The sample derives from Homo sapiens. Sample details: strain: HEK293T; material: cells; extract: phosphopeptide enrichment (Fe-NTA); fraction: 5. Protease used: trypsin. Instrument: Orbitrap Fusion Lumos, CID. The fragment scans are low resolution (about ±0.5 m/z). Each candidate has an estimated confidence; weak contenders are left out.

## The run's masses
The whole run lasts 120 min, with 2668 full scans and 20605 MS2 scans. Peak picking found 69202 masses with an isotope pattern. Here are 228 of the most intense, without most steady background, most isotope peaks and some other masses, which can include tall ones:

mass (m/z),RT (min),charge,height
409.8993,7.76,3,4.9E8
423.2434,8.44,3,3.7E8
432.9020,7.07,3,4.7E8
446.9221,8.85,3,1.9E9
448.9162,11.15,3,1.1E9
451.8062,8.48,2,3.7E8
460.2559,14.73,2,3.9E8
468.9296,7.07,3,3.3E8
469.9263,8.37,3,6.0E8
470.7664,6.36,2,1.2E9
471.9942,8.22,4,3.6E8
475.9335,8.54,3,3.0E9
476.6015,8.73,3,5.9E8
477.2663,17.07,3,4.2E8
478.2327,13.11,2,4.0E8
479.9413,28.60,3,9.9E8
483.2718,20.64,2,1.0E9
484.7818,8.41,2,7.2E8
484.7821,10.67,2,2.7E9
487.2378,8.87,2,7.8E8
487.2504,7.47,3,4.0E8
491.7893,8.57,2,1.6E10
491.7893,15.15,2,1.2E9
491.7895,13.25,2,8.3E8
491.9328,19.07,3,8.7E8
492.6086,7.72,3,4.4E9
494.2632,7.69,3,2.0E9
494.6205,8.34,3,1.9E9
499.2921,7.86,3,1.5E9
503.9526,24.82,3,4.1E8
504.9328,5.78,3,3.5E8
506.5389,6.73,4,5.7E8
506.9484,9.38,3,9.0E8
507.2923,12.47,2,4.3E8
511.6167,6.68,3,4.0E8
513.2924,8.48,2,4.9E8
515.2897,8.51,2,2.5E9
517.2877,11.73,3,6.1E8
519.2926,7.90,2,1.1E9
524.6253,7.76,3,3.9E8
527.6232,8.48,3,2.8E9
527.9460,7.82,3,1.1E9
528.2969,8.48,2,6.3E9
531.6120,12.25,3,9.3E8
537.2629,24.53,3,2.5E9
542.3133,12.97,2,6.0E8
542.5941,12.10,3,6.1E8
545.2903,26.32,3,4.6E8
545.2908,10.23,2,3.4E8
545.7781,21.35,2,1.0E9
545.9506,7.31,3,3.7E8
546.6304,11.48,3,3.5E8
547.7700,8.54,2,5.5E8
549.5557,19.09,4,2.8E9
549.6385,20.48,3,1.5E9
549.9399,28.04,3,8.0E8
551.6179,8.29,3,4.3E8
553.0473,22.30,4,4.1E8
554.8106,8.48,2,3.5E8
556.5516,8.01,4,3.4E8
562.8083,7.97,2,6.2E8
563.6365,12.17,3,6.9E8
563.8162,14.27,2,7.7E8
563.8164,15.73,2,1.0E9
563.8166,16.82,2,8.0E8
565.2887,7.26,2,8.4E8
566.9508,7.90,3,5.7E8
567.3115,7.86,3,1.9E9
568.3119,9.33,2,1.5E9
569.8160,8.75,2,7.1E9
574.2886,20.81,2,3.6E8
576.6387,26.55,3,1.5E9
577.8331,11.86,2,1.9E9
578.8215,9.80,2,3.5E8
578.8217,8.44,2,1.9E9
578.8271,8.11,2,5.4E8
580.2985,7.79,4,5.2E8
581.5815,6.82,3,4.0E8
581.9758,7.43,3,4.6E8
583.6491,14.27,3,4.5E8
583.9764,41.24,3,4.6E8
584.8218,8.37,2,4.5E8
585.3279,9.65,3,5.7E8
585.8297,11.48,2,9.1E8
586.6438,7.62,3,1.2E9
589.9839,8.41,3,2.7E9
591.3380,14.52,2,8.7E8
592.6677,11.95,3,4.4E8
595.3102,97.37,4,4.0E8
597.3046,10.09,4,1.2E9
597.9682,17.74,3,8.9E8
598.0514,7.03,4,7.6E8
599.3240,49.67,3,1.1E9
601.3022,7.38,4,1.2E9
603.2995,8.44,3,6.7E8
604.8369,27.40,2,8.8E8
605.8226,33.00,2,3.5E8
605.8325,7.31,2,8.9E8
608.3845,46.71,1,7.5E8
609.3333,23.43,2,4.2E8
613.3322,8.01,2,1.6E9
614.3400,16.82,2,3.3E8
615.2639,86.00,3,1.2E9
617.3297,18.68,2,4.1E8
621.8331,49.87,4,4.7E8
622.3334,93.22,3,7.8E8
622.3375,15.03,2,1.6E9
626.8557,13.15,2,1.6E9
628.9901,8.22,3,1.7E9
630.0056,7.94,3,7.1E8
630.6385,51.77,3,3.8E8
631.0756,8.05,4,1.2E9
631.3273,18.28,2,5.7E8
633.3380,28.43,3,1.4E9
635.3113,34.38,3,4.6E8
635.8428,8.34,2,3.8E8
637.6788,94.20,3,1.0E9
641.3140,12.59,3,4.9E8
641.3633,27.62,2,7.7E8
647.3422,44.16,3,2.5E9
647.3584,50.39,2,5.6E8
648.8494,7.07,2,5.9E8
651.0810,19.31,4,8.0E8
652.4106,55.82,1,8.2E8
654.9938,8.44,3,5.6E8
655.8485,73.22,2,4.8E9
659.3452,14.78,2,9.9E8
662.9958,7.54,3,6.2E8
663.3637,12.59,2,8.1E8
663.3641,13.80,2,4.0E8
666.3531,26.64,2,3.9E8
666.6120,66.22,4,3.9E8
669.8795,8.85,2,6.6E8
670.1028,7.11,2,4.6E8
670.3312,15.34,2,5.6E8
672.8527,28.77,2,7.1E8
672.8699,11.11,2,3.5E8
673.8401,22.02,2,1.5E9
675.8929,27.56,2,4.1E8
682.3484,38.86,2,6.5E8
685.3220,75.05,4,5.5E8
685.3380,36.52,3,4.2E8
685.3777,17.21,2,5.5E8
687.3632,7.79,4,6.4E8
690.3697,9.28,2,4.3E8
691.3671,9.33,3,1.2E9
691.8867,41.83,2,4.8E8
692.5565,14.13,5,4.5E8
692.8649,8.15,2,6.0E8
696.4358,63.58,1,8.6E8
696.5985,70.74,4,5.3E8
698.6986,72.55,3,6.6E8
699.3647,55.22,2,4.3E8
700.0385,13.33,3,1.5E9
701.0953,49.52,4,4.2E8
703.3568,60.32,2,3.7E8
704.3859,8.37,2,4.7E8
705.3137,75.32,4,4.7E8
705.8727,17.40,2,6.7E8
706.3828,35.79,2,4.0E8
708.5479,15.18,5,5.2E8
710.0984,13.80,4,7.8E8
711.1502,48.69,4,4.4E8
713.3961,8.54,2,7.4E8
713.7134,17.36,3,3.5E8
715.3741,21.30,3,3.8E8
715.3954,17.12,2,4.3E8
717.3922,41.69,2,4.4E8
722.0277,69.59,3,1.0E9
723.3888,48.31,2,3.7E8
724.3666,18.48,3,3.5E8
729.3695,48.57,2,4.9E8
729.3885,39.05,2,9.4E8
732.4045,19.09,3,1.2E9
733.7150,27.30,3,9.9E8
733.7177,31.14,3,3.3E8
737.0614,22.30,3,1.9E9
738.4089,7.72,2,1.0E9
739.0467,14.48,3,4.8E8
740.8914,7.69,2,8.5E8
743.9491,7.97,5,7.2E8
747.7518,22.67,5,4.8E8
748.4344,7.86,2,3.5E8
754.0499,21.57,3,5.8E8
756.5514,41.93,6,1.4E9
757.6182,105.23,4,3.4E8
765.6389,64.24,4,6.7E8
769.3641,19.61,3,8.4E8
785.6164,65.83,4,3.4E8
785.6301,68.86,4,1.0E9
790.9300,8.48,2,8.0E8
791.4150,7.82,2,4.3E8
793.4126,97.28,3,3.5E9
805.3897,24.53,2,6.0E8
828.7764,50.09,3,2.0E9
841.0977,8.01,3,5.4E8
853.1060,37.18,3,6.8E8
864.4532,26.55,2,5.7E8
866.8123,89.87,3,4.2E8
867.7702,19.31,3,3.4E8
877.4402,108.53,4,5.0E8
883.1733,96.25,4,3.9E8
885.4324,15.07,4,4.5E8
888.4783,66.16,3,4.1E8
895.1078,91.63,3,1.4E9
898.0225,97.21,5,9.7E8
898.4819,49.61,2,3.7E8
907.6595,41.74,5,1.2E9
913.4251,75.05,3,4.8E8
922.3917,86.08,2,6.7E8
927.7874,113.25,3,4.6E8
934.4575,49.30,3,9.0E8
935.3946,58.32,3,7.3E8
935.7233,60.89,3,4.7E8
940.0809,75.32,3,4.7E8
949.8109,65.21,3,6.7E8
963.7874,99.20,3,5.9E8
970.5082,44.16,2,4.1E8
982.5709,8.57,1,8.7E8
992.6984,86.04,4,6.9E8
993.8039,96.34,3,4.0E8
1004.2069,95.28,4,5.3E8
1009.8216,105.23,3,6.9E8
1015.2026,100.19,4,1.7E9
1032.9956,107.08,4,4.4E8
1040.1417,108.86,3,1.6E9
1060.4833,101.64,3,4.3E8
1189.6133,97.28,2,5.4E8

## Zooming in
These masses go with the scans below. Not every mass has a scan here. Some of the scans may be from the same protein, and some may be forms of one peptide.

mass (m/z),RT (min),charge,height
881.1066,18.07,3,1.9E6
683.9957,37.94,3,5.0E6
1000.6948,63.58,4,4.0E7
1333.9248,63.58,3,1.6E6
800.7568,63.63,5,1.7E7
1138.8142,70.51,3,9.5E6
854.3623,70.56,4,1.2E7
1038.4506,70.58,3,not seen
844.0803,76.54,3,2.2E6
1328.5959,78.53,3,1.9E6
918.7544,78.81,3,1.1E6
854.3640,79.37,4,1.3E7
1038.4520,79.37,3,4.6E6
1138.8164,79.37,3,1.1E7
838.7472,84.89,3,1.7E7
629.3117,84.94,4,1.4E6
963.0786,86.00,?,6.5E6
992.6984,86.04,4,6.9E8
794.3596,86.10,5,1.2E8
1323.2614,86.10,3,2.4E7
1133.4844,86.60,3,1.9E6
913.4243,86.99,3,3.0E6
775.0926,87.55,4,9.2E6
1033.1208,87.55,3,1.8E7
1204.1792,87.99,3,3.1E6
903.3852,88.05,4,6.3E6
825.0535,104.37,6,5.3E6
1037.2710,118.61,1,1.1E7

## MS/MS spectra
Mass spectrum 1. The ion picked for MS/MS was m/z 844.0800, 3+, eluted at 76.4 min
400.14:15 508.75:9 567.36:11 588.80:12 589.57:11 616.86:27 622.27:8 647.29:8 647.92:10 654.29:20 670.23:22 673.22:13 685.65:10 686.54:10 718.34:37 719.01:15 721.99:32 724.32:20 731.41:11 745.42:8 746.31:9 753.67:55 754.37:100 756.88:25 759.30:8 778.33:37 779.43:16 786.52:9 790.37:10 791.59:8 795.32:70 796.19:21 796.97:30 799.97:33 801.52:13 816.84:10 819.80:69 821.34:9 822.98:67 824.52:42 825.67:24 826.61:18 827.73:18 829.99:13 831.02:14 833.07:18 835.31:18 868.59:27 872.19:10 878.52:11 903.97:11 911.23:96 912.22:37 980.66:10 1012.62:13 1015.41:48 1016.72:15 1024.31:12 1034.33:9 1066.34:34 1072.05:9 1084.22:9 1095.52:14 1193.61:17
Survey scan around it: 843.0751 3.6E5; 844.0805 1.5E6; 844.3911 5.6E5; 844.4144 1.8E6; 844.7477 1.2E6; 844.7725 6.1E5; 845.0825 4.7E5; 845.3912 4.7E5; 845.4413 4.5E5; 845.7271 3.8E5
Hits:
1. (tmt)-M(ox)LPHAPGVQMQAIPEDAVHED, probability 0.95
From: Histone deacetylase 2 (HDAC2, Q92769)
Fragment annotation: {"y3": 400.14, "b9²⁺": 588.80, "b10²⁺": 654.29, "b11²⁺": 718.34, "b4": 724.32, "b12²⁺": 754.37, "b5": 795.32, "b5 M+1": 796.19, "b20³⁺": 799.97, "b13-H2O²⁺": 801.52, "y15²⁺": 819.80, "y16²⁺": 868.59, "y17²⁺": 903.97, "y8": 911.23, "y8 M+1": 912.22, "b17²⁺": 1016.72, "y9": 1024.31, "b18²⁺": 1066.34, "y10": 1095.52}

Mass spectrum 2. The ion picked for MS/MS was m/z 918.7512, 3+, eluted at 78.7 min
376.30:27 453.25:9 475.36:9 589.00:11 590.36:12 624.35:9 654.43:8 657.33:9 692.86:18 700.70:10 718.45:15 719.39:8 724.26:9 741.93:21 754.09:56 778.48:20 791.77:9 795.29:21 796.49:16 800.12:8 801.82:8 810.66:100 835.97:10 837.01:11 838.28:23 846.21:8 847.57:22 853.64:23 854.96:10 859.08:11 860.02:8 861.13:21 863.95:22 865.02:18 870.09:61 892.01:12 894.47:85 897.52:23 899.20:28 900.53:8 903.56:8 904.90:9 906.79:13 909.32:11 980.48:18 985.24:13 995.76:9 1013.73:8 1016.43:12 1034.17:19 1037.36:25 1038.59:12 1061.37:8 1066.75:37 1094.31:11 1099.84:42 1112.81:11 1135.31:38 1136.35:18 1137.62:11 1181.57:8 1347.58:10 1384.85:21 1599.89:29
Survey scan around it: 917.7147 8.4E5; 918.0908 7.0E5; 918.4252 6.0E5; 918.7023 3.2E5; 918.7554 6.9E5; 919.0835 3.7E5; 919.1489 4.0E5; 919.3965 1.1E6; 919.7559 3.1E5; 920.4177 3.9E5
Compared with scan 1, the neutral mass is about 224.01 Da heavier. The peaks in common include that scan's b5, b9²⁺, b10²⁺, b11²⁺, b12²⁺ and b20³⁺. Shifted by that mass, divided by the ion's charge: that scan's y3 to 624.35 (y5 here), y8 to 1135.31 (y10 here), y16²⁺ to 980.48 (y18²⁺ here).
Hits:
1. (tmt)-M(ox)LPHAPGVQMQAIPEDAVHEDS(ph)G, probability 0.98
From: Histone deacetylase 2 (HDAC2, Q92769)
Fragment annotation: {"b7²⁺": 475.36, "b9²⁺": 589.00, "y5": 624.35, "b10²⁺": 654.43, "b11²⁺": 718.45, "y13²⁺ or b4": 724.26, "b12²⁺": 754.09, "b5": 795.29, "b20³⁺": 800.12, "b13²⁺": 810.66, "b21³⁺": 838.28, "b14²⁺": 859.08, "y16²⁺": 903.56, "y8": 909.32, "y18²⁺": 980.48, "b17²⁺ or y19²⁺": 1016.43, "y10-H3PO4": 1037.36, "y10": 1135.31, "y10 M+1": 1136.35}

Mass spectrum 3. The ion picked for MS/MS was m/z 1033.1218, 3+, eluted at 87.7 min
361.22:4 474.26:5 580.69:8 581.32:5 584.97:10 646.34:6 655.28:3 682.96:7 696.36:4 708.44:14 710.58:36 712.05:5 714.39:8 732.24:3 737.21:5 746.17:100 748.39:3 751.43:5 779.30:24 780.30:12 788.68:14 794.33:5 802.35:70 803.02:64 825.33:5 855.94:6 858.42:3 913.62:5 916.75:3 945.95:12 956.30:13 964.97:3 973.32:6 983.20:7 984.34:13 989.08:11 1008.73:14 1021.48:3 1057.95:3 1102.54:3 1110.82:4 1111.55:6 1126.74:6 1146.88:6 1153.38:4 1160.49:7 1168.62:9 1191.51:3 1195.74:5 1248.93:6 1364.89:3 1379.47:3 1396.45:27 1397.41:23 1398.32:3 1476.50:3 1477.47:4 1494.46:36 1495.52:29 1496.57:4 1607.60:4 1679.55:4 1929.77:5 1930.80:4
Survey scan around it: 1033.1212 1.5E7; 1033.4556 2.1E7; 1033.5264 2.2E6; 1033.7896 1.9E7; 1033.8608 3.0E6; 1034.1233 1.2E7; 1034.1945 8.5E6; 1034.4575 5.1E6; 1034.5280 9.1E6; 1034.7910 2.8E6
Hits:
1. (tmt)-MLPHAPGVQMQAIPEDAVHEDS(ph)GDED, probability 0.99
From: Histone deacetylase 2 (HDAC2, Q92769)
Fragment annotation: {"b1": 361.22, "b2": 474.26, "b9²⁺": 580.69, "b10²⁺": 646.34, "b4": 708.44, "b11²⁺": 710.58, "b12²⁺": 746.17, "b5": 779.30, "b5 M+1": 780.30, "b20-H2O³⁺ or b20-NH3³⁺": 788.68, "b13²⁺": 802.35, "b6-H2O": 858.42, "b24³⁺": 945.95, "b25-H3PO4³⁺": 956.30, "y8": 983.20, "y9-H3PO4": 984.34, "b25³⁺": 989.08, "b17²⁺": 1008.73, "b18²⁺": 1057.95, "y20-H2O²⁺": 1102.54, "b19²⁺": 1126.74, "y10": 1153.38, "y12-H2O": 1379.47, "y13-H3PO4": 1396.45, "y12": 1397.41, "y12 M+1": 1398.32, "y13-H2O": 1476.50, "y13": 1494.46, "y13 M+1": 1495.52, "y14": 1607.60}

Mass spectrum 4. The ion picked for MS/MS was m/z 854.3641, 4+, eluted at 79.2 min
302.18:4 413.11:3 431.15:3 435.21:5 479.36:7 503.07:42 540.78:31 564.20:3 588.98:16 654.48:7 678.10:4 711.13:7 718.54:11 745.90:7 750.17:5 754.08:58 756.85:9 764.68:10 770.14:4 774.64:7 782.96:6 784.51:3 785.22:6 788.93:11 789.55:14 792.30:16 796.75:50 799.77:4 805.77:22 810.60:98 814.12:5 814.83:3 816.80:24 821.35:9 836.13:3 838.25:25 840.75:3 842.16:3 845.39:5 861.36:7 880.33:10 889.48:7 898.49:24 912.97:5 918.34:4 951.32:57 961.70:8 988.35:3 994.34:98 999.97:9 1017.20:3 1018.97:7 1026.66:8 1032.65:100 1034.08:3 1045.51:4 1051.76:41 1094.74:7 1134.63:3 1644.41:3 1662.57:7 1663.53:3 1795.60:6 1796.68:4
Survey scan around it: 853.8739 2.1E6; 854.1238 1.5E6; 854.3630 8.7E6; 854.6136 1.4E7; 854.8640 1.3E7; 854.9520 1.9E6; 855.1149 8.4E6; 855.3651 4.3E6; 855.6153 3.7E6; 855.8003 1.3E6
Relative to scan 2, this peptide measures about 660.20 Da heavier. Recurring here: scan 2's b9²⁺, b10²⁺, b11²⁺, b12²⁺, b13²⁺ and b21³⁺. Moved by the same mass: that scan's y10 to 1795.60 (y16 here).
Hits:
1. (tmt)-M(ox)LPHAPGVQMQAIPEDAVHEDS(ph)GDEDGED, probability 0.75
2. (tmt)-MLPHAPGVQM(ox)QAIPEDAVHEDS(ph)GDEDGED, probability 0.25
From: Histone deacetylase 2 (HDAC2, Q92769)
Fragment annotation for the leading candidate: {"y3-H2O": 302.18, "y4": 435.21, "y5": 564.20, "b9²⁺": 588.98, "b10²⁺": 654.48, "b11²⁺": 718.54, "b12²⁺": 754.08, "b19³⁺": 756.85, "y14²⁺": 785.22, "b13²⁺": 810.60, "b21³⁺": 838.25, "y15-H2O²⁺": 840.75, "b22-H3PO4³⁺": 861.36, "b23-H3PO4³⁺": 880.33, "y16-H2O²⁺": 889.48, "y16²⁺": 898.49, "b24³⁺": 951.32, "b25-H3PO4³⁺": 961.70, "b25³⁺": 994.34, "b26-H3PO4³⁺": 999.97, "b27-H3PO4³⁺": 1018.97, "b26-H2O³⁺": 1026.66, "b26³⁺": 1032.65, "b27³⁺": 1051.76, "b19²⁺": 1134.63, "y16": 1795.60, "y16 M+1": 1796.68}

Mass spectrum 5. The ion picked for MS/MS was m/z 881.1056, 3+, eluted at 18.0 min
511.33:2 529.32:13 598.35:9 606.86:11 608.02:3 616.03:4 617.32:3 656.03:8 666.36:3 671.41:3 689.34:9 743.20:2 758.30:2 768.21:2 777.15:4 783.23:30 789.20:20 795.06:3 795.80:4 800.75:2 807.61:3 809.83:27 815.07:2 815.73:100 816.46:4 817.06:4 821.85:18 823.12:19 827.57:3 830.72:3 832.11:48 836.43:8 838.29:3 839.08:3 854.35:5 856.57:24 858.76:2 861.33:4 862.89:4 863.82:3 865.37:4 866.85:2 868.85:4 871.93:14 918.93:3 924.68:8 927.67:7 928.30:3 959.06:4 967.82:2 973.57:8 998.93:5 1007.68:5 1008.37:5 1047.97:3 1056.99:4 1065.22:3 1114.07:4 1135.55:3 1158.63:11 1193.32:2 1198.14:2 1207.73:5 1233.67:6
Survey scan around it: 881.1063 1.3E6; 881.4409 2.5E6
Hits:
1. (tmt)-SPDS(ph)PK(tmt)T(ph)PK(tmt)S(ph)PSEK(tmt), probability 0.90
From: Transcription factor E2F3 (E2F3, O00716)
Fragment annotation: {"b3-H2O": 511.33, "b3": 529.32, "b4-H3PO4": 598.35, "y7-H3PO4²⁺": 606.86, "y7²⁺": 656.03, "y4-H2O": 671.41, "y4": 689.34, "y5": 856.57, "b10-H3PO4²⁺": 928.30, "y10²⁺": 973.57, "b7-H3PO4": 1233.67}

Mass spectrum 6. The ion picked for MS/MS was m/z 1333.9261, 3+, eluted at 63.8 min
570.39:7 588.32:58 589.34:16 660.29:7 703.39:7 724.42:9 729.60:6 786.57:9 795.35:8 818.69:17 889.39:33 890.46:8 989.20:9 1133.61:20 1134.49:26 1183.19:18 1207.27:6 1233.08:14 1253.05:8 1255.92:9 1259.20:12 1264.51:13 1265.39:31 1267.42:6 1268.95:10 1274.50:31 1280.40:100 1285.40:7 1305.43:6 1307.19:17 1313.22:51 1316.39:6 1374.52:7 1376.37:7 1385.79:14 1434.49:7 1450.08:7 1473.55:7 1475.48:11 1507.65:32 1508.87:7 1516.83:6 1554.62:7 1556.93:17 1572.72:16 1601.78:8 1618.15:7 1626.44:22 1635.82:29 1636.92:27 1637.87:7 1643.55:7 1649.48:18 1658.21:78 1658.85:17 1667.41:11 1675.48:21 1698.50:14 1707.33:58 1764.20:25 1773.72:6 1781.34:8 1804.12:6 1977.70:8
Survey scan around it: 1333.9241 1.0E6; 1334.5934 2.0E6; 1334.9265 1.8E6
Hits:
1. (tmt)-M(ox)LPHAPGVQM(ox)QAIPEDAVHEDS(ph)GDEDGEDPDK(tmt), probability 0.98
From: Histone deacetylase 2 (HDAC2, Q92769)
Fragment annotation: {"y3-H2O": 570.39, "y3": 588.32, "y3 M+1": 589.34, "y4": 703.39, "b4": 724.42, "b5": 795.35, "b13²⁺": 818.69, "y6": 889.39, "y6 M+1": 890.46, "b16²⁺": 989.20, "y8 or b19-H2O²⁺": 1133.61, "y18²⁺": 1134.49, "y19²⁺": 1183.19, "b20²⁺": 1207.27, "b21-H2O²⁺ or b21-NH3²⁺": 1255.92, "b21²⁺": 1264.51, "y10": 1305.43, "y11-H3PO4": 1374.52, "b25-H3PO4²⁺": 1450.08, "b26-H3PO4²⁺": 1507.65, "b13": 1635.82, "b13 M+1": 1636.92, "b28²⁺": 1649.48, "y29-H3PO4²⁺ or b29-H3PO4²⁺": 1658.21, "y29²⁺": 1707.33, "b31-H3PO4²⁺": 1764.20}

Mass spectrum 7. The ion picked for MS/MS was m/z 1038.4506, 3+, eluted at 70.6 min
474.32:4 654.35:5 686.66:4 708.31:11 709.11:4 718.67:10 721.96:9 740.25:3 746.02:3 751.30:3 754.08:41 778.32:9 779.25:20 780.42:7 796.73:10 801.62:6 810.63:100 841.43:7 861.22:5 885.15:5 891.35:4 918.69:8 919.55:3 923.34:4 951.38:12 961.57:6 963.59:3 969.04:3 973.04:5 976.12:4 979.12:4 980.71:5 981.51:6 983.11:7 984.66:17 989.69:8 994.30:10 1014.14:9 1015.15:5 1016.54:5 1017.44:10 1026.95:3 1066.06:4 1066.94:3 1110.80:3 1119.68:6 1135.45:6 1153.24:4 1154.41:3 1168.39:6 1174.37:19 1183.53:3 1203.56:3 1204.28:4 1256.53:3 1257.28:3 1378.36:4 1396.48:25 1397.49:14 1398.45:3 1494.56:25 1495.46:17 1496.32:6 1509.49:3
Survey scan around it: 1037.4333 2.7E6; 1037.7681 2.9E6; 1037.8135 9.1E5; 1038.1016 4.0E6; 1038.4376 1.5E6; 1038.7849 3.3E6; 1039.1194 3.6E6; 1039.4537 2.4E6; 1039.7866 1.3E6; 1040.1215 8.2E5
Against scan 3, this peptide measures about 15.99 Da heavier. Shared peaks include that scan's b2, b4, b5, y8, y10 and y13. Shifted by that mass, divided by the ion's charge: scan 3's b11²⁺ to 718.67, b12²⁺ to 754.08, b13²⁺ to 810.63, b17²⁺ to 1016.54, b18²⁺ to 1066.06.
Hits:
1. (tmt)-MLPHAPGVQM(ox)QAIPEDAVHEDS(ph)GDED, probability 0.98
From: Histone deacetylase 2 (HDAC2, Q92769)
Fragment annotation: {"b2": 474.32, "b4": 708.31, "b4 M+1": 709.11, "b11²⁺": 718.67, "b12²⁺": 754.08, "b5": 779.25, "b5 M+1": 780.42, "b13²⁺": 810.63, "y8-H3PO4": 885.15, "b15²⁺": 923.34, "b24³⁺": 951.38, "y8": 983.11, "b25³⁺": 994.30, "b17²⁺": 1016.54, "b18²⁺": 1066.06, "y10": 1153.24, "y22²⁺": 1203.56, "b21²⁺": 1256.53, "y13-H3PO4": 1396.48, "y13": 1494.56, "y13 M+1": 1495.46, "y14-H3PO4": 1509.49}

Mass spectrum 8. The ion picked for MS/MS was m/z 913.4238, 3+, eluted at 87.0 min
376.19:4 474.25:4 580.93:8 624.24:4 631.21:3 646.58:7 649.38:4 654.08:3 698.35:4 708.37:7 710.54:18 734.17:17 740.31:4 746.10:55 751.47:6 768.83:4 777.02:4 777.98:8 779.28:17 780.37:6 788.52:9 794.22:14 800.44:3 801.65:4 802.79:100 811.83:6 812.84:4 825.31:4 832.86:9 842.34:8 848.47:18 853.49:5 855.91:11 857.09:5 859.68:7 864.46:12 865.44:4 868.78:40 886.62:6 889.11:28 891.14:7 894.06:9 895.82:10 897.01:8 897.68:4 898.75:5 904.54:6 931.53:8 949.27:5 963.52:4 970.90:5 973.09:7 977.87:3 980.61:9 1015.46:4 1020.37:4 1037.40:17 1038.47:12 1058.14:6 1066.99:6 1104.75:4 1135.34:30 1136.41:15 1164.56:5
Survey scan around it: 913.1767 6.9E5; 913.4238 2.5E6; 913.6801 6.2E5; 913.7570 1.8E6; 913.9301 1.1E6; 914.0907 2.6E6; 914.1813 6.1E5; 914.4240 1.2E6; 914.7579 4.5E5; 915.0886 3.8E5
Compared with scan 2, the neutral mass is about 15.98 Da lighter. Shared peaks include that scan's y5, y10 and y18²⁺. Shifted by that mass, divided by the ion's charge: that scan's b5 to 779.28, b11²⁺ to 710.54, b12²⁺ to 746.10, b13²⁺ to 802.79, b21³⁺ to 832.86.
Hits:
1. (tmt)-MLPHAPGVQMQAIPEDAVHEDS(ph)G, probability 0.99
From: Histone deacetylase 2 (HDAC2, Q92769)
Fragment annotation: {"b2": 474.25, "y5": 624.24, "b4": 708.37, "b11²⁺": 710.54, "b12²⁺": 746.10, "b5": 779.28, "b5 M+1": 780.37, "y7": 794.22, "b13²⁺": 802.79, "b21³⁺": 832.86, "a6": 848.47, "b22-H3PO4³⁺": 855.91, "y18-H3PO4²⁺": 931.53, "b16²⁺": 973.09, "y18²⁺": 980.61, "y9-H2O": 1020.37, "y10-H3PO4": 1037.40, "b18²⁺": 1058.14, "y10": 1135.34, "y10 M+1": 1136.41}

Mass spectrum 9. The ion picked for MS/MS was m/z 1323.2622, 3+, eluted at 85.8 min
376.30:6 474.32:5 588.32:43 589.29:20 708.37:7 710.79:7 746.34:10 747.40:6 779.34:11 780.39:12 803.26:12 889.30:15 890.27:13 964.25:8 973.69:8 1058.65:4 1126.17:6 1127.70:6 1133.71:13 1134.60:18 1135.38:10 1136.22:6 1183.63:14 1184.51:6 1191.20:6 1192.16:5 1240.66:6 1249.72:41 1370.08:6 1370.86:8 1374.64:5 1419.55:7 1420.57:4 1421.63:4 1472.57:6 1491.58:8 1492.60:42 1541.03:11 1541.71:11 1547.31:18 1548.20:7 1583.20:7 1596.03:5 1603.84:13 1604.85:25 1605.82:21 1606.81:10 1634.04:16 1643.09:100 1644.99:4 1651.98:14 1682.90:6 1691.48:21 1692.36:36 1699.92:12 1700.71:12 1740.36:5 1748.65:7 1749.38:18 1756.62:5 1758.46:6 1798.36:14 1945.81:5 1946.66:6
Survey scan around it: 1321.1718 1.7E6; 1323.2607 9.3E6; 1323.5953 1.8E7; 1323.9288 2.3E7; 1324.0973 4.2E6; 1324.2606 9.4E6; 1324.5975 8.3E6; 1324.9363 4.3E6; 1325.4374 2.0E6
Relative to scan 6, the neutral mass is about 31.99 Da lighter. Shared peaks include that scan's y3, y6 and y18²⁺. Moved by the same mass, divided by the ion's charge: that scan's b13 to 1603.84, b20²⁺ to 1191.20.
Hits:
1. (tmt)-MLPHAPGVQMQAIPEDAVHEDS(ph)GDEDGEDPDK(tmt), probability 0.90
From: Histone deacetylase 2 (HDAC2, Q92769)
Fragment annotation: {"y1": 376.30, "y3": 588.32, "y3 M+1": 589.29, "b4": 708.37, "b12²⁺": 746.34, "b5": 779.34, "y6": 889.30, "y18²⁺": 1134.60, "b20²⁺": 1191.20, "y11-H3PO4": 1374.64, "y11": 1472.57, "b26-H3PO4²⁺": 1491.58, "b13": 1603.84, "b14-H2O": 1682.90}

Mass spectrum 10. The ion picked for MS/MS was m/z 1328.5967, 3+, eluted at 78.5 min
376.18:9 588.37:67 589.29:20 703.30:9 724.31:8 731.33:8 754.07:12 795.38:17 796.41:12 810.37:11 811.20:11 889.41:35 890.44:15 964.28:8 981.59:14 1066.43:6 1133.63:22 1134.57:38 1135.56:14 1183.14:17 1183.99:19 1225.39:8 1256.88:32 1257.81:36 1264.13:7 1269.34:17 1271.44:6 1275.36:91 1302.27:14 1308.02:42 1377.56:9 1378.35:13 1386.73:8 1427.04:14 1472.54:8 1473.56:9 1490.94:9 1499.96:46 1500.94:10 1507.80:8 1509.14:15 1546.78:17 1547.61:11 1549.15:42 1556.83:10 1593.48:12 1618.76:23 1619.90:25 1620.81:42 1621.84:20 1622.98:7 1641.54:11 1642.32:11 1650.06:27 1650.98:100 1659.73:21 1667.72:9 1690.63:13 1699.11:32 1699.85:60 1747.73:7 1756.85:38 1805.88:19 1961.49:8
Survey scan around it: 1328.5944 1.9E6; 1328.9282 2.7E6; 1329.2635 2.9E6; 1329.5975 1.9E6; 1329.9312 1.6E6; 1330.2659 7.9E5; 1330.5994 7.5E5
Relative to scan 6, this peptide measures about 15.99 Da lighter. Recurring here: that scan's b5, y3, y4, y6 and y19²⁺. Moved by the same mass, divided by the ion's charge: scan 6's b21²⁺ to 1256.88, b28²⁺ to 1641.54.
Hits:
1. (tmt)-M(ox)LPHAPGVQMQAIPEDAVHEDS(ph)GDEDGEDPDK(tmt), probability 0.95
From: Histone deacetylase 2 (HDAC2, Q92769)
Fragment annotation: {"y1": 376.18, "y3": 588.37, "y3 M+1": 589.29, "y4": 703.30, "b12²⁺": 754.07, "b5": 795.38, "y6": 889.41, "y6 M+1": 890.44, "b18²⁺": 1066.43, "y8": 1133.63, "y18²⁺ or b19²⁺": 1134.57, "y19²⁺": 1183.14, "b21²⁺": 1256.88, "y21²⁺": 1275.36, "b24-H3PO4²⁺": 1377.56, "y11": 1472.54, "y11 M+1": 1473.56, "b25²⁺": 1490.94, "y25-H2O²⁺": 1509.14, "y26²⁺": 1546.78, "y13-H3PO4": 1618.76, "b28²⁺": 1641.54, "b29-H3PO4²⁺ or y29-H3PO4²⁺": 1650.06, "y29²⁺ or b29²⁺": 1699.11}

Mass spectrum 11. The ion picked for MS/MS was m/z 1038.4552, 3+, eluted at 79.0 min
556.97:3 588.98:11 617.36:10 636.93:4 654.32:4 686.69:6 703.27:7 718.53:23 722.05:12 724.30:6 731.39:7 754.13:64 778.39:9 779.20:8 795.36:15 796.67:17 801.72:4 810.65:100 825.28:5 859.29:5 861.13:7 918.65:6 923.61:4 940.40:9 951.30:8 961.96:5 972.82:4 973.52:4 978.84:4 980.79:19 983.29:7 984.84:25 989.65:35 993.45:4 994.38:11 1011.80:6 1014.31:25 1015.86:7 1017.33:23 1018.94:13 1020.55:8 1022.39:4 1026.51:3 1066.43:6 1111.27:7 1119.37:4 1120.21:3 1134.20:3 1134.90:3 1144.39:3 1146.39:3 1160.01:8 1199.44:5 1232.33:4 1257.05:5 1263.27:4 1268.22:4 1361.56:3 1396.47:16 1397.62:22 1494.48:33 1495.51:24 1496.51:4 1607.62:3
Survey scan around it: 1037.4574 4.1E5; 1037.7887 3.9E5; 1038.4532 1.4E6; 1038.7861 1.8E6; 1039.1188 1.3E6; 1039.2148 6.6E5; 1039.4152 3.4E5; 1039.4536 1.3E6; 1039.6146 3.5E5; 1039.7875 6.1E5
Same precursor as scan 7, but 8 min later. A modification may sit on another residue here, which would move the fragments between the two sites. Shared peaks include scan 7's b11²⁺, b12²⁺, b13²⁺, b15²⁺, b24³⁺, b25³⁺, y8 and y13.
Hits:
1. (tmt)-M(ox)LPHAPGVQMQAIPEDAVHEDS(ph)GDED, probability 0.98
From: Histone deacetylase 2 (HDAC2, Q92769)
Fragment annotation: {"b9²⁺": 588.98, "b10²⁺": 654.32, "b11²⁺": 718.53, "b4": 724.30, "b12²⁺": 754.13, "b5": 795.36, "b13²⁺": 810.65, "b15²⁺": 923.61, "b24³⁺": 951.30, "b16²⁺": 980.79, "y8": 983.29, "y18-H3PO4²⁺": 984.84, "b25³⁺": 994.38, "y22-H3PO4²⁺": 1146.39, "y21²⁺": 1160.01, "y13-H3PO4": 1396.47, "y12": 1397.62, "y13": 1494.48, "y13 M+1": 1495.51, "y14": 1607.62}

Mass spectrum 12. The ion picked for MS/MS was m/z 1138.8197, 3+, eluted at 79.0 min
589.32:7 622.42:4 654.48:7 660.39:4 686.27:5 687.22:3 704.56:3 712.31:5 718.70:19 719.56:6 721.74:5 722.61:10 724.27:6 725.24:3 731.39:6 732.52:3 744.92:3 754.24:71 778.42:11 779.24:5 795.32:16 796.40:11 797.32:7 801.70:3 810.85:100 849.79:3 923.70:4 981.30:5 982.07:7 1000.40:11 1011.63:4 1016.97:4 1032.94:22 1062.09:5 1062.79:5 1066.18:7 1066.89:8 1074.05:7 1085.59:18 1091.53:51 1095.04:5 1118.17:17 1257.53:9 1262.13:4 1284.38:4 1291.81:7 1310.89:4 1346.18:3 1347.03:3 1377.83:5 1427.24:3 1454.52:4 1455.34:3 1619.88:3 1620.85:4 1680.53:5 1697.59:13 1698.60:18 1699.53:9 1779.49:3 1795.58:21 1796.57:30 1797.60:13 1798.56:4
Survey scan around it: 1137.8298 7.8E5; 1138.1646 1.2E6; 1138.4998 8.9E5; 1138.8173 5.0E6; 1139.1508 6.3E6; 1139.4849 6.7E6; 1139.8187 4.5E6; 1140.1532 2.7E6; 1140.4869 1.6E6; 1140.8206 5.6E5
Against scan 11, the neutral mass is about 301.09 Da heavier. The two peak together, so the shorter may have broken off the longer in the ion source. The peaks in common include that scan's b4, b5, b10²⁺, b11²⁺, b12²⁺, b13²⁺ and b15²⁺. Shifted by that mass: that scan's y8 to 1284.38 (y11 here), y12 to 1698.60 (y15 here), y13 to 1795.58 (y16 here).
Hits:
1. (tmt)-M(ox)LPHAPGVQMQAIPEDAVHEDS(ph)GDEDGED, probability 0.80
2. (tmt)-MLPHAPGVQM(ox)QAIPEDAVHEDS(ph)GDEDGED, probability 0.10
From: Histone deacetylase 2 (HDAC2, Q92769)
Fragment annotation for the leading candidate: {"b10²⁺": 654.48, "b11²⁺": 718.70, "b4": 724.27, "b4 M+1": 725.24, "b12²⁺": 754.24, "b5-NH3": 778.42, "b5-NH3 M+1": 779.24, "b5": 795.32, "b13²⁺": 810.85, "b15²⁺": 923.70, "b26³⁺": 1032.94, "b18²⁺": 1066.18, "y11": 1284.38, "y25²⁺": 1346.18, "y13": 1454.52, "y13 M+1": 1455.34, "b13": 1619.88, "y15-H2O": 1680.53, "y16-H3PO4": 1697.59, "y15": 1698.60, "y15 M+1": 1699.53, "y16": 1795.58}

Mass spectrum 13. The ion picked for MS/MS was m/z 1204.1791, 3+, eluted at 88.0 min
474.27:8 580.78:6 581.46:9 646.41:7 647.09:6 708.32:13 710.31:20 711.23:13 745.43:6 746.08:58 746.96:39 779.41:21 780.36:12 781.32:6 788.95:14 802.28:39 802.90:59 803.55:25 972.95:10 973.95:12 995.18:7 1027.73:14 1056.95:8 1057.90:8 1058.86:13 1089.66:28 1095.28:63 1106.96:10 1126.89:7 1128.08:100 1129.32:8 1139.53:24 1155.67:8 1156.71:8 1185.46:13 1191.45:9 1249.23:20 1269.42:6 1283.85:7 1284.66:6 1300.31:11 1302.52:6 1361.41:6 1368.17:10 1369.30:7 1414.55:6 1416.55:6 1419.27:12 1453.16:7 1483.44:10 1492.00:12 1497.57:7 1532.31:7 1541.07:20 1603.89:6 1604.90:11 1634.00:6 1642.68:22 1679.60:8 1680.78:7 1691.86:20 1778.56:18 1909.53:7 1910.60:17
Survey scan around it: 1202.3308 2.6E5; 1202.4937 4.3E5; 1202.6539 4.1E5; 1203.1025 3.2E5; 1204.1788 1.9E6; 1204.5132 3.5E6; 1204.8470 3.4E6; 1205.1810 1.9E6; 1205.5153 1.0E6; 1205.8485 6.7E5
Against scan 9, the neutral mass is about 357.25 Da lighter. The peaks in common include scan 9's b4, b5, b12²⁺, b13 and b20²⁺.
Hits:
1. (tmt)-MLPHAPGVQMQAIPEDAVHEDS(ph)GDEDGEDPD, probability 0.99
From: Histone deacetylase 2 (HDAC2, Q92769)
Fragment annotation: {"b2": 474.27, "b9²⁺": 580.78, "b10²⁺": 646.41, "y6": 647.09, "b4": 708.32, "b11²⁺": 710.31, "b12²⁺": 746.08, "b5": 779.41, "b5 M+1": 780.36, "b13²⁺": 802.90, "b16²⁺": 972.95, "b18²⁺": 1057.90, "b29-H3PO4³⁺": 1095.28, "b19²⁺": 1126.89, "b20²⁺": 1191.45, "y25²⁺": 1368.17, "y26²⁺": 1416.55, "y14-H3PO4": 1497.57, "b13": 1603.89, "y18-H3PO4": 1909.53, "y17": 1910.60}

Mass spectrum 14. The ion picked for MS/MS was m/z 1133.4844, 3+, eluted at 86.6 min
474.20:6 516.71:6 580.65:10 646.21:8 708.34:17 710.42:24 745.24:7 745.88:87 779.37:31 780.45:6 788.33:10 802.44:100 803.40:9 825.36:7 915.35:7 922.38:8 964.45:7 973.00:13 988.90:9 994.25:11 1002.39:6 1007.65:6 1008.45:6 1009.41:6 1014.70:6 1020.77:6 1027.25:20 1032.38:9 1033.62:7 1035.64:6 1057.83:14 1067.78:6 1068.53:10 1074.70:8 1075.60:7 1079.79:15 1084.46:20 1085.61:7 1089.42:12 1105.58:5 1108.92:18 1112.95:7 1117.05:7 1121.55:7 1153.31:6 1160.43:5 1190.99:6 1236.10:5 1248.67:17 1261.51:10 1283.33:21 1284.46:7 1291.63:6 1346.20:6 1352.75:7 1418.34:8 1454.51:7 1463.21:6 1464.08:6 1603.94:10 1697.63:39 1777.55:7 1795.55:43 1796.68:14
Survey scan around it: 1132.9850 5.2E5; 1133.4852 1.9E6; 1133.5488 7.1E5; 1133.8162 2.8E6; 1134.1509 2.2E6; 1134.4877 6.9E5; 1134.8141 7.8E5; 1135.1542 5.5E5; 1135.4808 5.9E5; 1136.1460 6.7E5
Compared with scan 13, this peptide measures about 212.08 Da lighter. Recurring here: scan 13's b10²⁺, b11²⁺, b12²⁺, b13, b13²⁺, b16²⁺, b18²⁺ and b20²⁺.
Hits:
1. (tmt)-MLPHAPGVQMQAIPEDAVHEDS(ph)GDEDGED, probability 0.99
From: Histone deacetylase 2 (HDAC2, Q92769)
Fragment annotation: {"b2": 474.20, "b8²⁺": 516.71, "b9²⁺": 580.65, "b10²⁺": 646.21, "b4": 708.34, "b11²⁺": 710.42, "b12²⁺": 745.88, "b5": 779.37, "b5 M+1": 780.45, "b13²⁺": 802.44, "b16²⁺": 973.00, "b25³⁺": 988.90, "b26³⁺": 1027.25, "b18²⁺": 1057.83, "b28³⁺": 1089.42, "b20²⁺": 1190.99, "b21²⁺": 1248.67, "y24-H3PO4²⁺": 1261.51, "b22-H3PO4²⁺": 1283.33, "b10": 1291.63, "y25²⁺": 1346.20, "b24²⁺": 1418.34, "y27²⁺": 1463.21, "b13": 1603.94, "y16-H3PO4": 1697.63, "y16-H2O": 1777.55, "y16": 1795.55, "y16 M+1": 1796.68}

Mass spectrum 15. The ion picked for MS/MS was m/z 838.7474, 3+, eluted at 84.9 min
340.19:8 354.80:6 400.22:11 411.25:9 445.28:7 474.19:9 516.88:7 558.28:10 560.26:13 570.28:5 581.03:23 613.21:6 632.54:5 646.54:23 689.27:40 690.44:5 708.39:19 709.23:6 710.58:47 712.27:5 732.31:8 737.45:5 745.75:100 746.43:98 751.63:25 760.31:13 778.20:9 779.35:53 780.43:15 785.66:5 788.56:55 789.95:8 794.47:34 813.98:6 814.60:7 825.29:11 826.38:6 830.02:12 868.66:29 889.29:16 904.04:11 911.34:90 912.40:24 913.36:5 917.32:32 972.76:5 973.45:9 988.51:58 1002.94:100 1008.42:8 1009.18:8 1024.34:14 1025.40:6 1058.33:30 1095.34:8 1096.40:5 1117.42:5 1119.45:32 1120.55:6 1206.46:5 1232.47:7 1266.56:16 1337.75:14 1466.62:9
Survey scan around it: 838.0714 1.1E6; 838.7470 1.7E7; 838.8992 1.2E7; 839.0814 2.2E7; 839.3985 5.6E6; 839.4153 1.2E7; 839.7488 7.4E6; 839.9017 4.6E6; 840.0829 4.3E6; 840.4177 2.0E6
Compared with scan 1, this peptide measures about 16.00 Da lighter. The peaks in common include scan 1's y3, y8, y9, y10, y16²⁺ and y17²⁺. Shifted by that mass, divided by the ion's charge: scan 1's b4 to 708.39, b5 to 779.35, b9²⁺ to 581.03, b10²⁺ to 646.54, b11²⁺ to 710.58.
Hits:
1. (tmt)-MLPHAPGVQMQAIPEDAVHED, probability 0.99
From: Histone deacetylase 2 (HDAC2, Q92769)
Fragment annotation: {"b4²⁺": 354.80, "y3": 400.22, "b2": 474.19, "b8²⁺": 516.88, "y5": 570.28, "b9²⁺": 581.03, "b10²⁺": 646.54, "b4": 708.39, "b4 M+1": 709.23, "b11²⁺": 710.58, "b12²⁺": 745.75, "b19³⁺": 751.63, "b5": 779.35, "b5 M+1": 780.43, "b20³⁺": 794.47, "y16²⁺": 868.66, "y17²⁺": 904.04, "y8": 911.34, "y8 M+1": 912.40, "b16²⁺": 973.45, "b17²⁺": 1008.42, "y9": 1024.34, "y9 M+1": 1025.40, "b18²⁺": 1058.33, "y10": 1095.34, "y10 M+1": 1096.40, "y11-NH3": 1206.46}

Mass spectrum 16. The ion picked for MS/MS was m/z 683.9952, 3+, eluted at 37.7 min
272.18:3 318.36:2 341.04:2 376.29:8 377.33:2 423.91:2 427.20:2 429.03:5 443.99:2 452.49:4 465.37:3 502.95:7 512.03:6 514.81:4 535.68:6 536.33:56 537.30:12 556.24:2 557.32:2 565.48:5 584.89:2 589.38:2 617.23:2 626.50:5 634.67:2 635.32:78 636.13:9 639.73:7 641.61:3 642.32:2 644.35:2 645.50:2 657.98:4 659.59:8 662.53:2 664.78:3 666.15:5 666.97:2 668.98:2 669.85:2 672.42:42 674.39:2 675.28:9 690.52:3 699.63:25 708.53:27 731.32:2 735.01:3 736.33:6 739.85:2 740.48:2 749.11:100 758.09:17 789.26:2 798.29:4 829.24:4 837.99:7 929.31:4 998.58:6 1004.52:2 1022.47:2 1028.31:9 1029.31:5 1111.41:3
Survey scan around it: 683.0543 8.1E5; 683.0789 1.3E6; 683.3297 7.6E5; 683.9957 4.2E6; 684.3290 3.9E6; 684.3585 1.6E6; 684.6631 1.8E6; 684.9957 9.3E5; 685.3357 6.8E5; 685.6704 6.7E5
Hits:
1. (tmt)-ES(ph)TGNMVTGQTVC(cam)K(tmt), probability 0.75
2. (tmt)-EST(ph)GNMVTGQTVC(cam)K(tmt), probability 0.20
From: Condensin complex subunit 1 (NCAPD2, Q15021)
Fragment annotation for the leading candidate: {"y1": 376.29, "y1 M+1": 377.33, "y7²⁺": 512.03, "b7²⁺": 514.81, "y2": 536.33, "y2 M+1": 537.30, "y3": 635.32, "y3 M+1": 636.13, "b10²⁺": 657.98, "b11-H3PO4²⁺": 659.59, "b4-H2O": 666.15, "b4-H2O M+1": 666.97, "y10-NH3²⁺ or y10-H2O²⁺": 675.28, "b11²⁺": 708.53, "y4": 736.33, "b12-H2O²⁺": 749.11, "b12²⁺": 758.09, "b5": 798.29, "b6": 929.31, "y7": 1022.47, "b7": 1028.31, "b7 M+1": 1029.31, "b8-H2O": 1111.41}

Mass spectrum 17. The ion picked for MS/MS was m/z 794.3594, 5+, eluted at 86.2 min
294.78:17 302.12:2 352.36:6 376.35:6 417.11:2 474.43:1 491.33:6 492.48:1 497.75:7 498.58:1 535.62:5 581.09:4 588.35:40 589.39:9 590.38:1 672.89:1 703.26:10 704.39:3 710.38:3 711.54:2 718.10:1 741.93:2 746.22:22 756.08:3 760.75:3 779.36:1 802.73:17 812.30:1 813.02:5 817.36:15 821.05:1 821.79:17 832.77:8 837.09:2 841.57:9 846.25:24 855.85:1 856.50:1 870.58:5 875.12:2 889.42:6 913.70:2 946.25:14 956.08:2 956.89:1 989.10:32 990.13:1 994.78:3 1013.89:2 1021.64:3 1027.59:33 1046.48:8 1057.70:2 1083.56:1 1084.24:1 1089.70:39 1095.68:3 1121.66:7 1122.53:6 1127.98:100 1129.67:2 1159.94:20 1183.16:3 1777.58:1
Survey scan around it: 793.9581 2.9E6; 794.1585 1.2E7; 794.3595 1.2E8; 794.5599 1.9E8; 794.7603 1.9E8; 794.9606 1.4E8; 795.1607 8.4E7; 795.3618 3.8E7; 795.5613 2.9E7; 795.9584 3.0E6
Same neutral mass as scan 9, in a different charge state and at about the same time. The peaks in common include scan 9's b12²⁺, y1, y3 and y6.
Hits:
1. (tmt)-MLPHAPGVQMQAIPEDAVHEDS(ph)GDEDGEDPDK(tmt), probability 0.90
From: Histone deacetylase 2 (HDAC2, Q92769)
Fragment annotation: {"y3²⁺": 294.78, "y4²⁺": 352.36, "y1": 376.35, "y2": 491.33, "y2 M+1": 492.48, "b9²⁺": 581.09, "y3": 588.35, "y3 M+1": 589.39, "y4": 703.26, "y4 M+1": 704.39, "b11²⁺": 710.38, "b12²⁺": 746.22, "b13²⁺": 802.73, "b21³⁺ or y5": 832.77, "b23-H3PO4³⁺": 875.12, "y6": 889.42, "b24³⁺": 946.25, "b25³⁺": 989.10, "b26-H3PO4³⁺": 994.78, "b26³⁺": 1027.59, "b27³⁺": 1046.48, "y19²⁺": 1183.16}

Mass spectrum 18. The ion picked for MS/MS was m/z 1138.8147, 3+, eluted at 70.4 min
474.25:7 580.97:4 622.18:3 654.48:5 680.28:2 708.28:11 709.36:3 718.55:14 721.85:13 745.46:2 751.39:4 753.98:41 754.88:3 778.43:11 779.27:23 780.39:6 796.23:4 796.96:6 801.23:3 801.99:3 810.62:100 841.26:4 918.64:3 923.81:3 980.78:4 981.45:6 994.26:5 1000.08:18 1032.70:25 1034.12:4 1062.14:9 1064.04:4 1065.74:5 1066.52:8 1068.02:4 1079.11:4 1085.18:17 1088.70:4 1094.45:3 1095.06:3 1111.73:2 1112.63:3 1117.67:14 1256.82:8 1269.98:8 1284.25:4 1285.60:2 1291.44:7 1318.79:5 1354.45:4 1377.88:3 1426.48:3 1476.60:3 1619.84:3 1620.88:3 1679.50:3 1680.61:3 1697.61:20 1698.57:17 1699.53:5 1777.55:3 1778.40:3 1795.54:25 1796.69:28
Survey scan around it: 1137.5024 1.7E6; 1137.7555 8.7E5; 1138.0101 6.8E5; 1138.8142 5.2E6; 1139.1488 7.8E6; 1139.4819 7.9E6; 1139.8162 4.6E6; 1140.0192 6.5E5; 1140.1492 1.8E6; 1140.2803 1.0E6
Relative to scan 14, this peptide measures about 15.99 Da heavier. Recurring here: that scan's b2, b4, b5, b9²⁺ and y16. Shifted by that mass, divided by the ion's charge: scan 14's b10²⁺ to 654.48, b11²⁺ to 718.55, b12²⁺ to 753.98, b13 to 1619.84, b13²⁺ to 810.62.
Hits:
1. (tmt)-MLPHAPGVQM(ox)QAIPEDAVHEDS(ph)GDEDGED, probability 0.99
From: Histone deacetylase 2 (HDAC2, Q92769)
Fragment annotation: {"b2": 474.25, "b9²⁺": 580.97, "b10²⁺": 654.48, "b4": 708.28, "b4 M+1": 709.36, "b11²⁺": 718.55, "b12²⁺": 753.98, "b5": 779.27, "b5 M+1": 780.39, "b13²⁺": 810.62, "b26-H3PO4³⁺ or y9-H2O": 1000.08, "b8 or b26³⁺": 1032.70, "b28-H3PO4³⁺": 1062.14, "b18²⁺": 1066.52, "y20-H3PO4²⁺": 1079.11, "b21²⁺": 1256.82, "y23²⁺": 1269.98, "y11": 1284.25, "y12-H3PO4": 1285.60, "b22-H3PO4²⁺": 1291.44, "y24²⁺": 1318.79, "b13": 1619.84, "b13 M+1": 1620.88, "y16-H3PO4": 1697.61, "y16-H2O": 1777.55, "y16": 1795.54, "y16 M+1": 1796.69}

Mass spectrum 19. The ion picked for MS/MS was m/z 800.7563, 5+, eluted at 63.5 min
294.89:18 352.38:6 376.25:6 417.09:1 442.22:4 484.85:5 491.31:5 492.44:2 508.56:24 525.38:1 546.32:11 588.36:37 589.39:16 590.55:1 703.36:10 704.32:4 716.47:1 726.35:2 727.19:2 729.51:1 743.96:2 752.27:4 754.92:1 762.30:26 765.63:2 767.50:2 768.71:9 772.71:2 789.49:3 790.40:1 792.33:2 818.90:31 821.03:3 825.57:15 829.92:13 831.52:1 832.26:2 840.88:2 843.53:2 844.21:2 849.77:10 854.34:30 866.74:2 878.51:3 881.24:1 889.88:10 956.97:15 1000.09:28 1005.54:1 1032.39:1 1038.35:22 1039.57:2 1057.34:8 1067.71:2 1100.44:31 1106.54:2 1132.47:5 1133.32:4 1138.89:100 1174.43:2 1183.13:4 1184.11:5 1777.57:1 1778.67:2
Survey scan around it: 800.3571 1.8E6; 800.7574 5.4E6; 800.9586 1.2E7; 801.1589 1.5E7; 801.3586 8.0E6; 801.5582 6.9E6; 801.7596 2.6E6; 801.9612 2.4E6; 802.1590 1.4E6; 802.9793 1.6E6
Same neutral mass as scan 6, at another charge and at about the same time. Shared peaks include scan 6's b13²⁺, y3, y4 and y19²⁺.
Hits:
1. (tmt)-M(ox)LPHAPGVQM(ox)QAIPEDAVHEDS(ph)GDEDGEDPDK(tmt), probability 0.90
From: Histone deacetylase 2 (HDAC2, Q92769)
Fragment annotation: {"y3²⁺": 294.89, "y4²⁺": 352.38, "y1": 376.25, "y2": 491.31, "y2 M+1": 492.44, "y3": 588.36, "y3 M+1": 589.39, "y4": 703.36, "y4 M+1": 704.32, "b19³⁺ or b12²⁺": 762.30, "a5": 767.50, "b13²⁺": 818.90, "y14-H3PO4²⁺": 878.51, "y19²⁺": 1183.13}

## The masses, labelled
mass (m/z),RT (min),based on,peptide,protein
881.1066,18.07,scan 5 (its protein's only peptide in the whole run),(tmt)-SPDS(ph)PK(tmt)T(ph)PK(tmt)S(ph)PSEK(tmt),E2F3 (rests on one peptide)
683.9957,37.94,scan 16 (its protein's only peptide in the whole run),(tmt)-ES(ph)TGNMVTGQTVC(cam)K(tmt) (site uncertain),NCAPD2 (rests on one peptide)
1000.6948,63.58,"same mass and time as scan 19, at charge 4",(tmt)-M(ox)LPHAPGVQM(ox)QAIPEDAVHEDS(ph)GDEDGEDPDK(tmt),HDAC2
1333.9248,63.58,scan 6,(tmt)-M(ox)LPHAPGVQM(ox)QAIPEDAVHEDS(ph)GDEDGEDPDK(tmt),HDAC2
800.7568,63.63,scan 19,(tmt)-M(ox)LPHAPGVQM(ox)QAIPEDAVHEDS(ph)GDEDGEDPDK(tmt),HDAC2
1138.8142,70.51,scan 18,(tmt)-MLPHAPGVQM(ox)QAIPEDAVHEDS(ph)GDEDGED,HDAC2
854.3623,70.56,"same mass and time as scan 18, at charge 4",(tmt)-MLPHAPGVQM(ox)QAIPEDAVHEDS(ph)GDEDGED,HDAC2
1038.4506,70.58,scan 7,(tmt)-MLPHAPGVQM(ox)QAIPEDAVHEDS(ph)GDED,HDAC2
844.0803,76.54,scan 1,(tmt)-M(ox)LPHAPGVQMQAIPEDAVHED,HDAC2
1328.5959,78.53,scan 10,(tmt)-M(ox)LPHAPGVQMQAIPEDAVHEDS(ph)GDEDGEDPDK(tmt),HDAC2
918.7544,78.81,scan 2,(tmt)-M(ox)LPHAPGVQMQAIPEDAVHEDS(ph)G,HDAC2
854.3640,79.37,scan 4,(tmt)-M(ox)LPHAPGVQMQAIPEDAVHEDS(ph)GDEDGED (site uncertain),HDAC2
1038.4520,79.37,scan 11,(tmt)-M(ox)LPHAPGVQMQAIPEDAVHEDS(ph)GDED,HDAC2
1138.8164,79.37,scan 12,(tmt)-M(ox)LPHAPGVQMQAIPEDAVHEDS(ph)GDEDGED (site uncertain),HDAC2
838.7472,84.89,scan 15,(tmt)-MLPHAPGVQMQAIPEDAVHED,HDAC2
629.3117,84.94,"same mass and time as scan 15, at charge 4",(tmt)-MLPHAPGVQMQAIPEDAVHED,HDAC2
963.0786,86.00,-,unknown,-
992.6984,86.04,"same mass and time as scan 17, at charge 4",(tmt)-MLPHAPGVQMQAIPEDAVHEDS(ph)GDEDGEDPDK(tmt),HDAC2
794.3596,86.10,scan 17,(tmt)-MLPHAPGVQMQAIPEDAVHEDS(ph)GDEDGEDPDK(tmt),HDAC2
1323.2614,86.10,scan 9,(tmt)-MLPHAPGVQMQAIPEDAVHEDS(ph)GDEDGEDPDK(tmt),HDAC2
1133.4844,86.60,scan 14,(tmt)-MLPHAPGVQMQAIPEDAVHEDS(ph)GDEDGED,HDAC2
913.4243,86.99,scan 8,(tmt)-MLPHAPGVQMQAIPEDAVHEDS(ph)G,HDAC2
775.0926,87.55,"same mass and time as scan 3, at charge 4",(tmt)-MLPHAPGVQMQAIPEDAVHEDS(ph)GDED,HDAC2
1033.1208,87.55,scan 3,(tmt)-MLPHAPGVQMQAIPEDAVHEDS(ph)GDED,HDAC2
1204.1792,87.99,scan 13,(tmt)-MLPHAPGVQMQAIPEDAVHEDS(ph)GDEDGEDPD,HDAC2
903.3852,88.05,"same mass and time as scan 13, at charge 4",(tmt)-MLPHAPGVQMQAIPEDAVHEDS(ph)GDEDGEDPD,HDAC2
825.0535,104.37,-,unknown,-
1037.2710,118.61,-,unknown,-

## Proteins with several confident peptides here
- Scans 1, 2, 3, 4, 6, 7, 8, 9, 10, 11, 12, 13, 14, 15, 17, 18 and 19: 6 peptides of Histone deacetylase 2 (HDAC2, Q92769). These scans cover residues 373-404 of its 488 residues.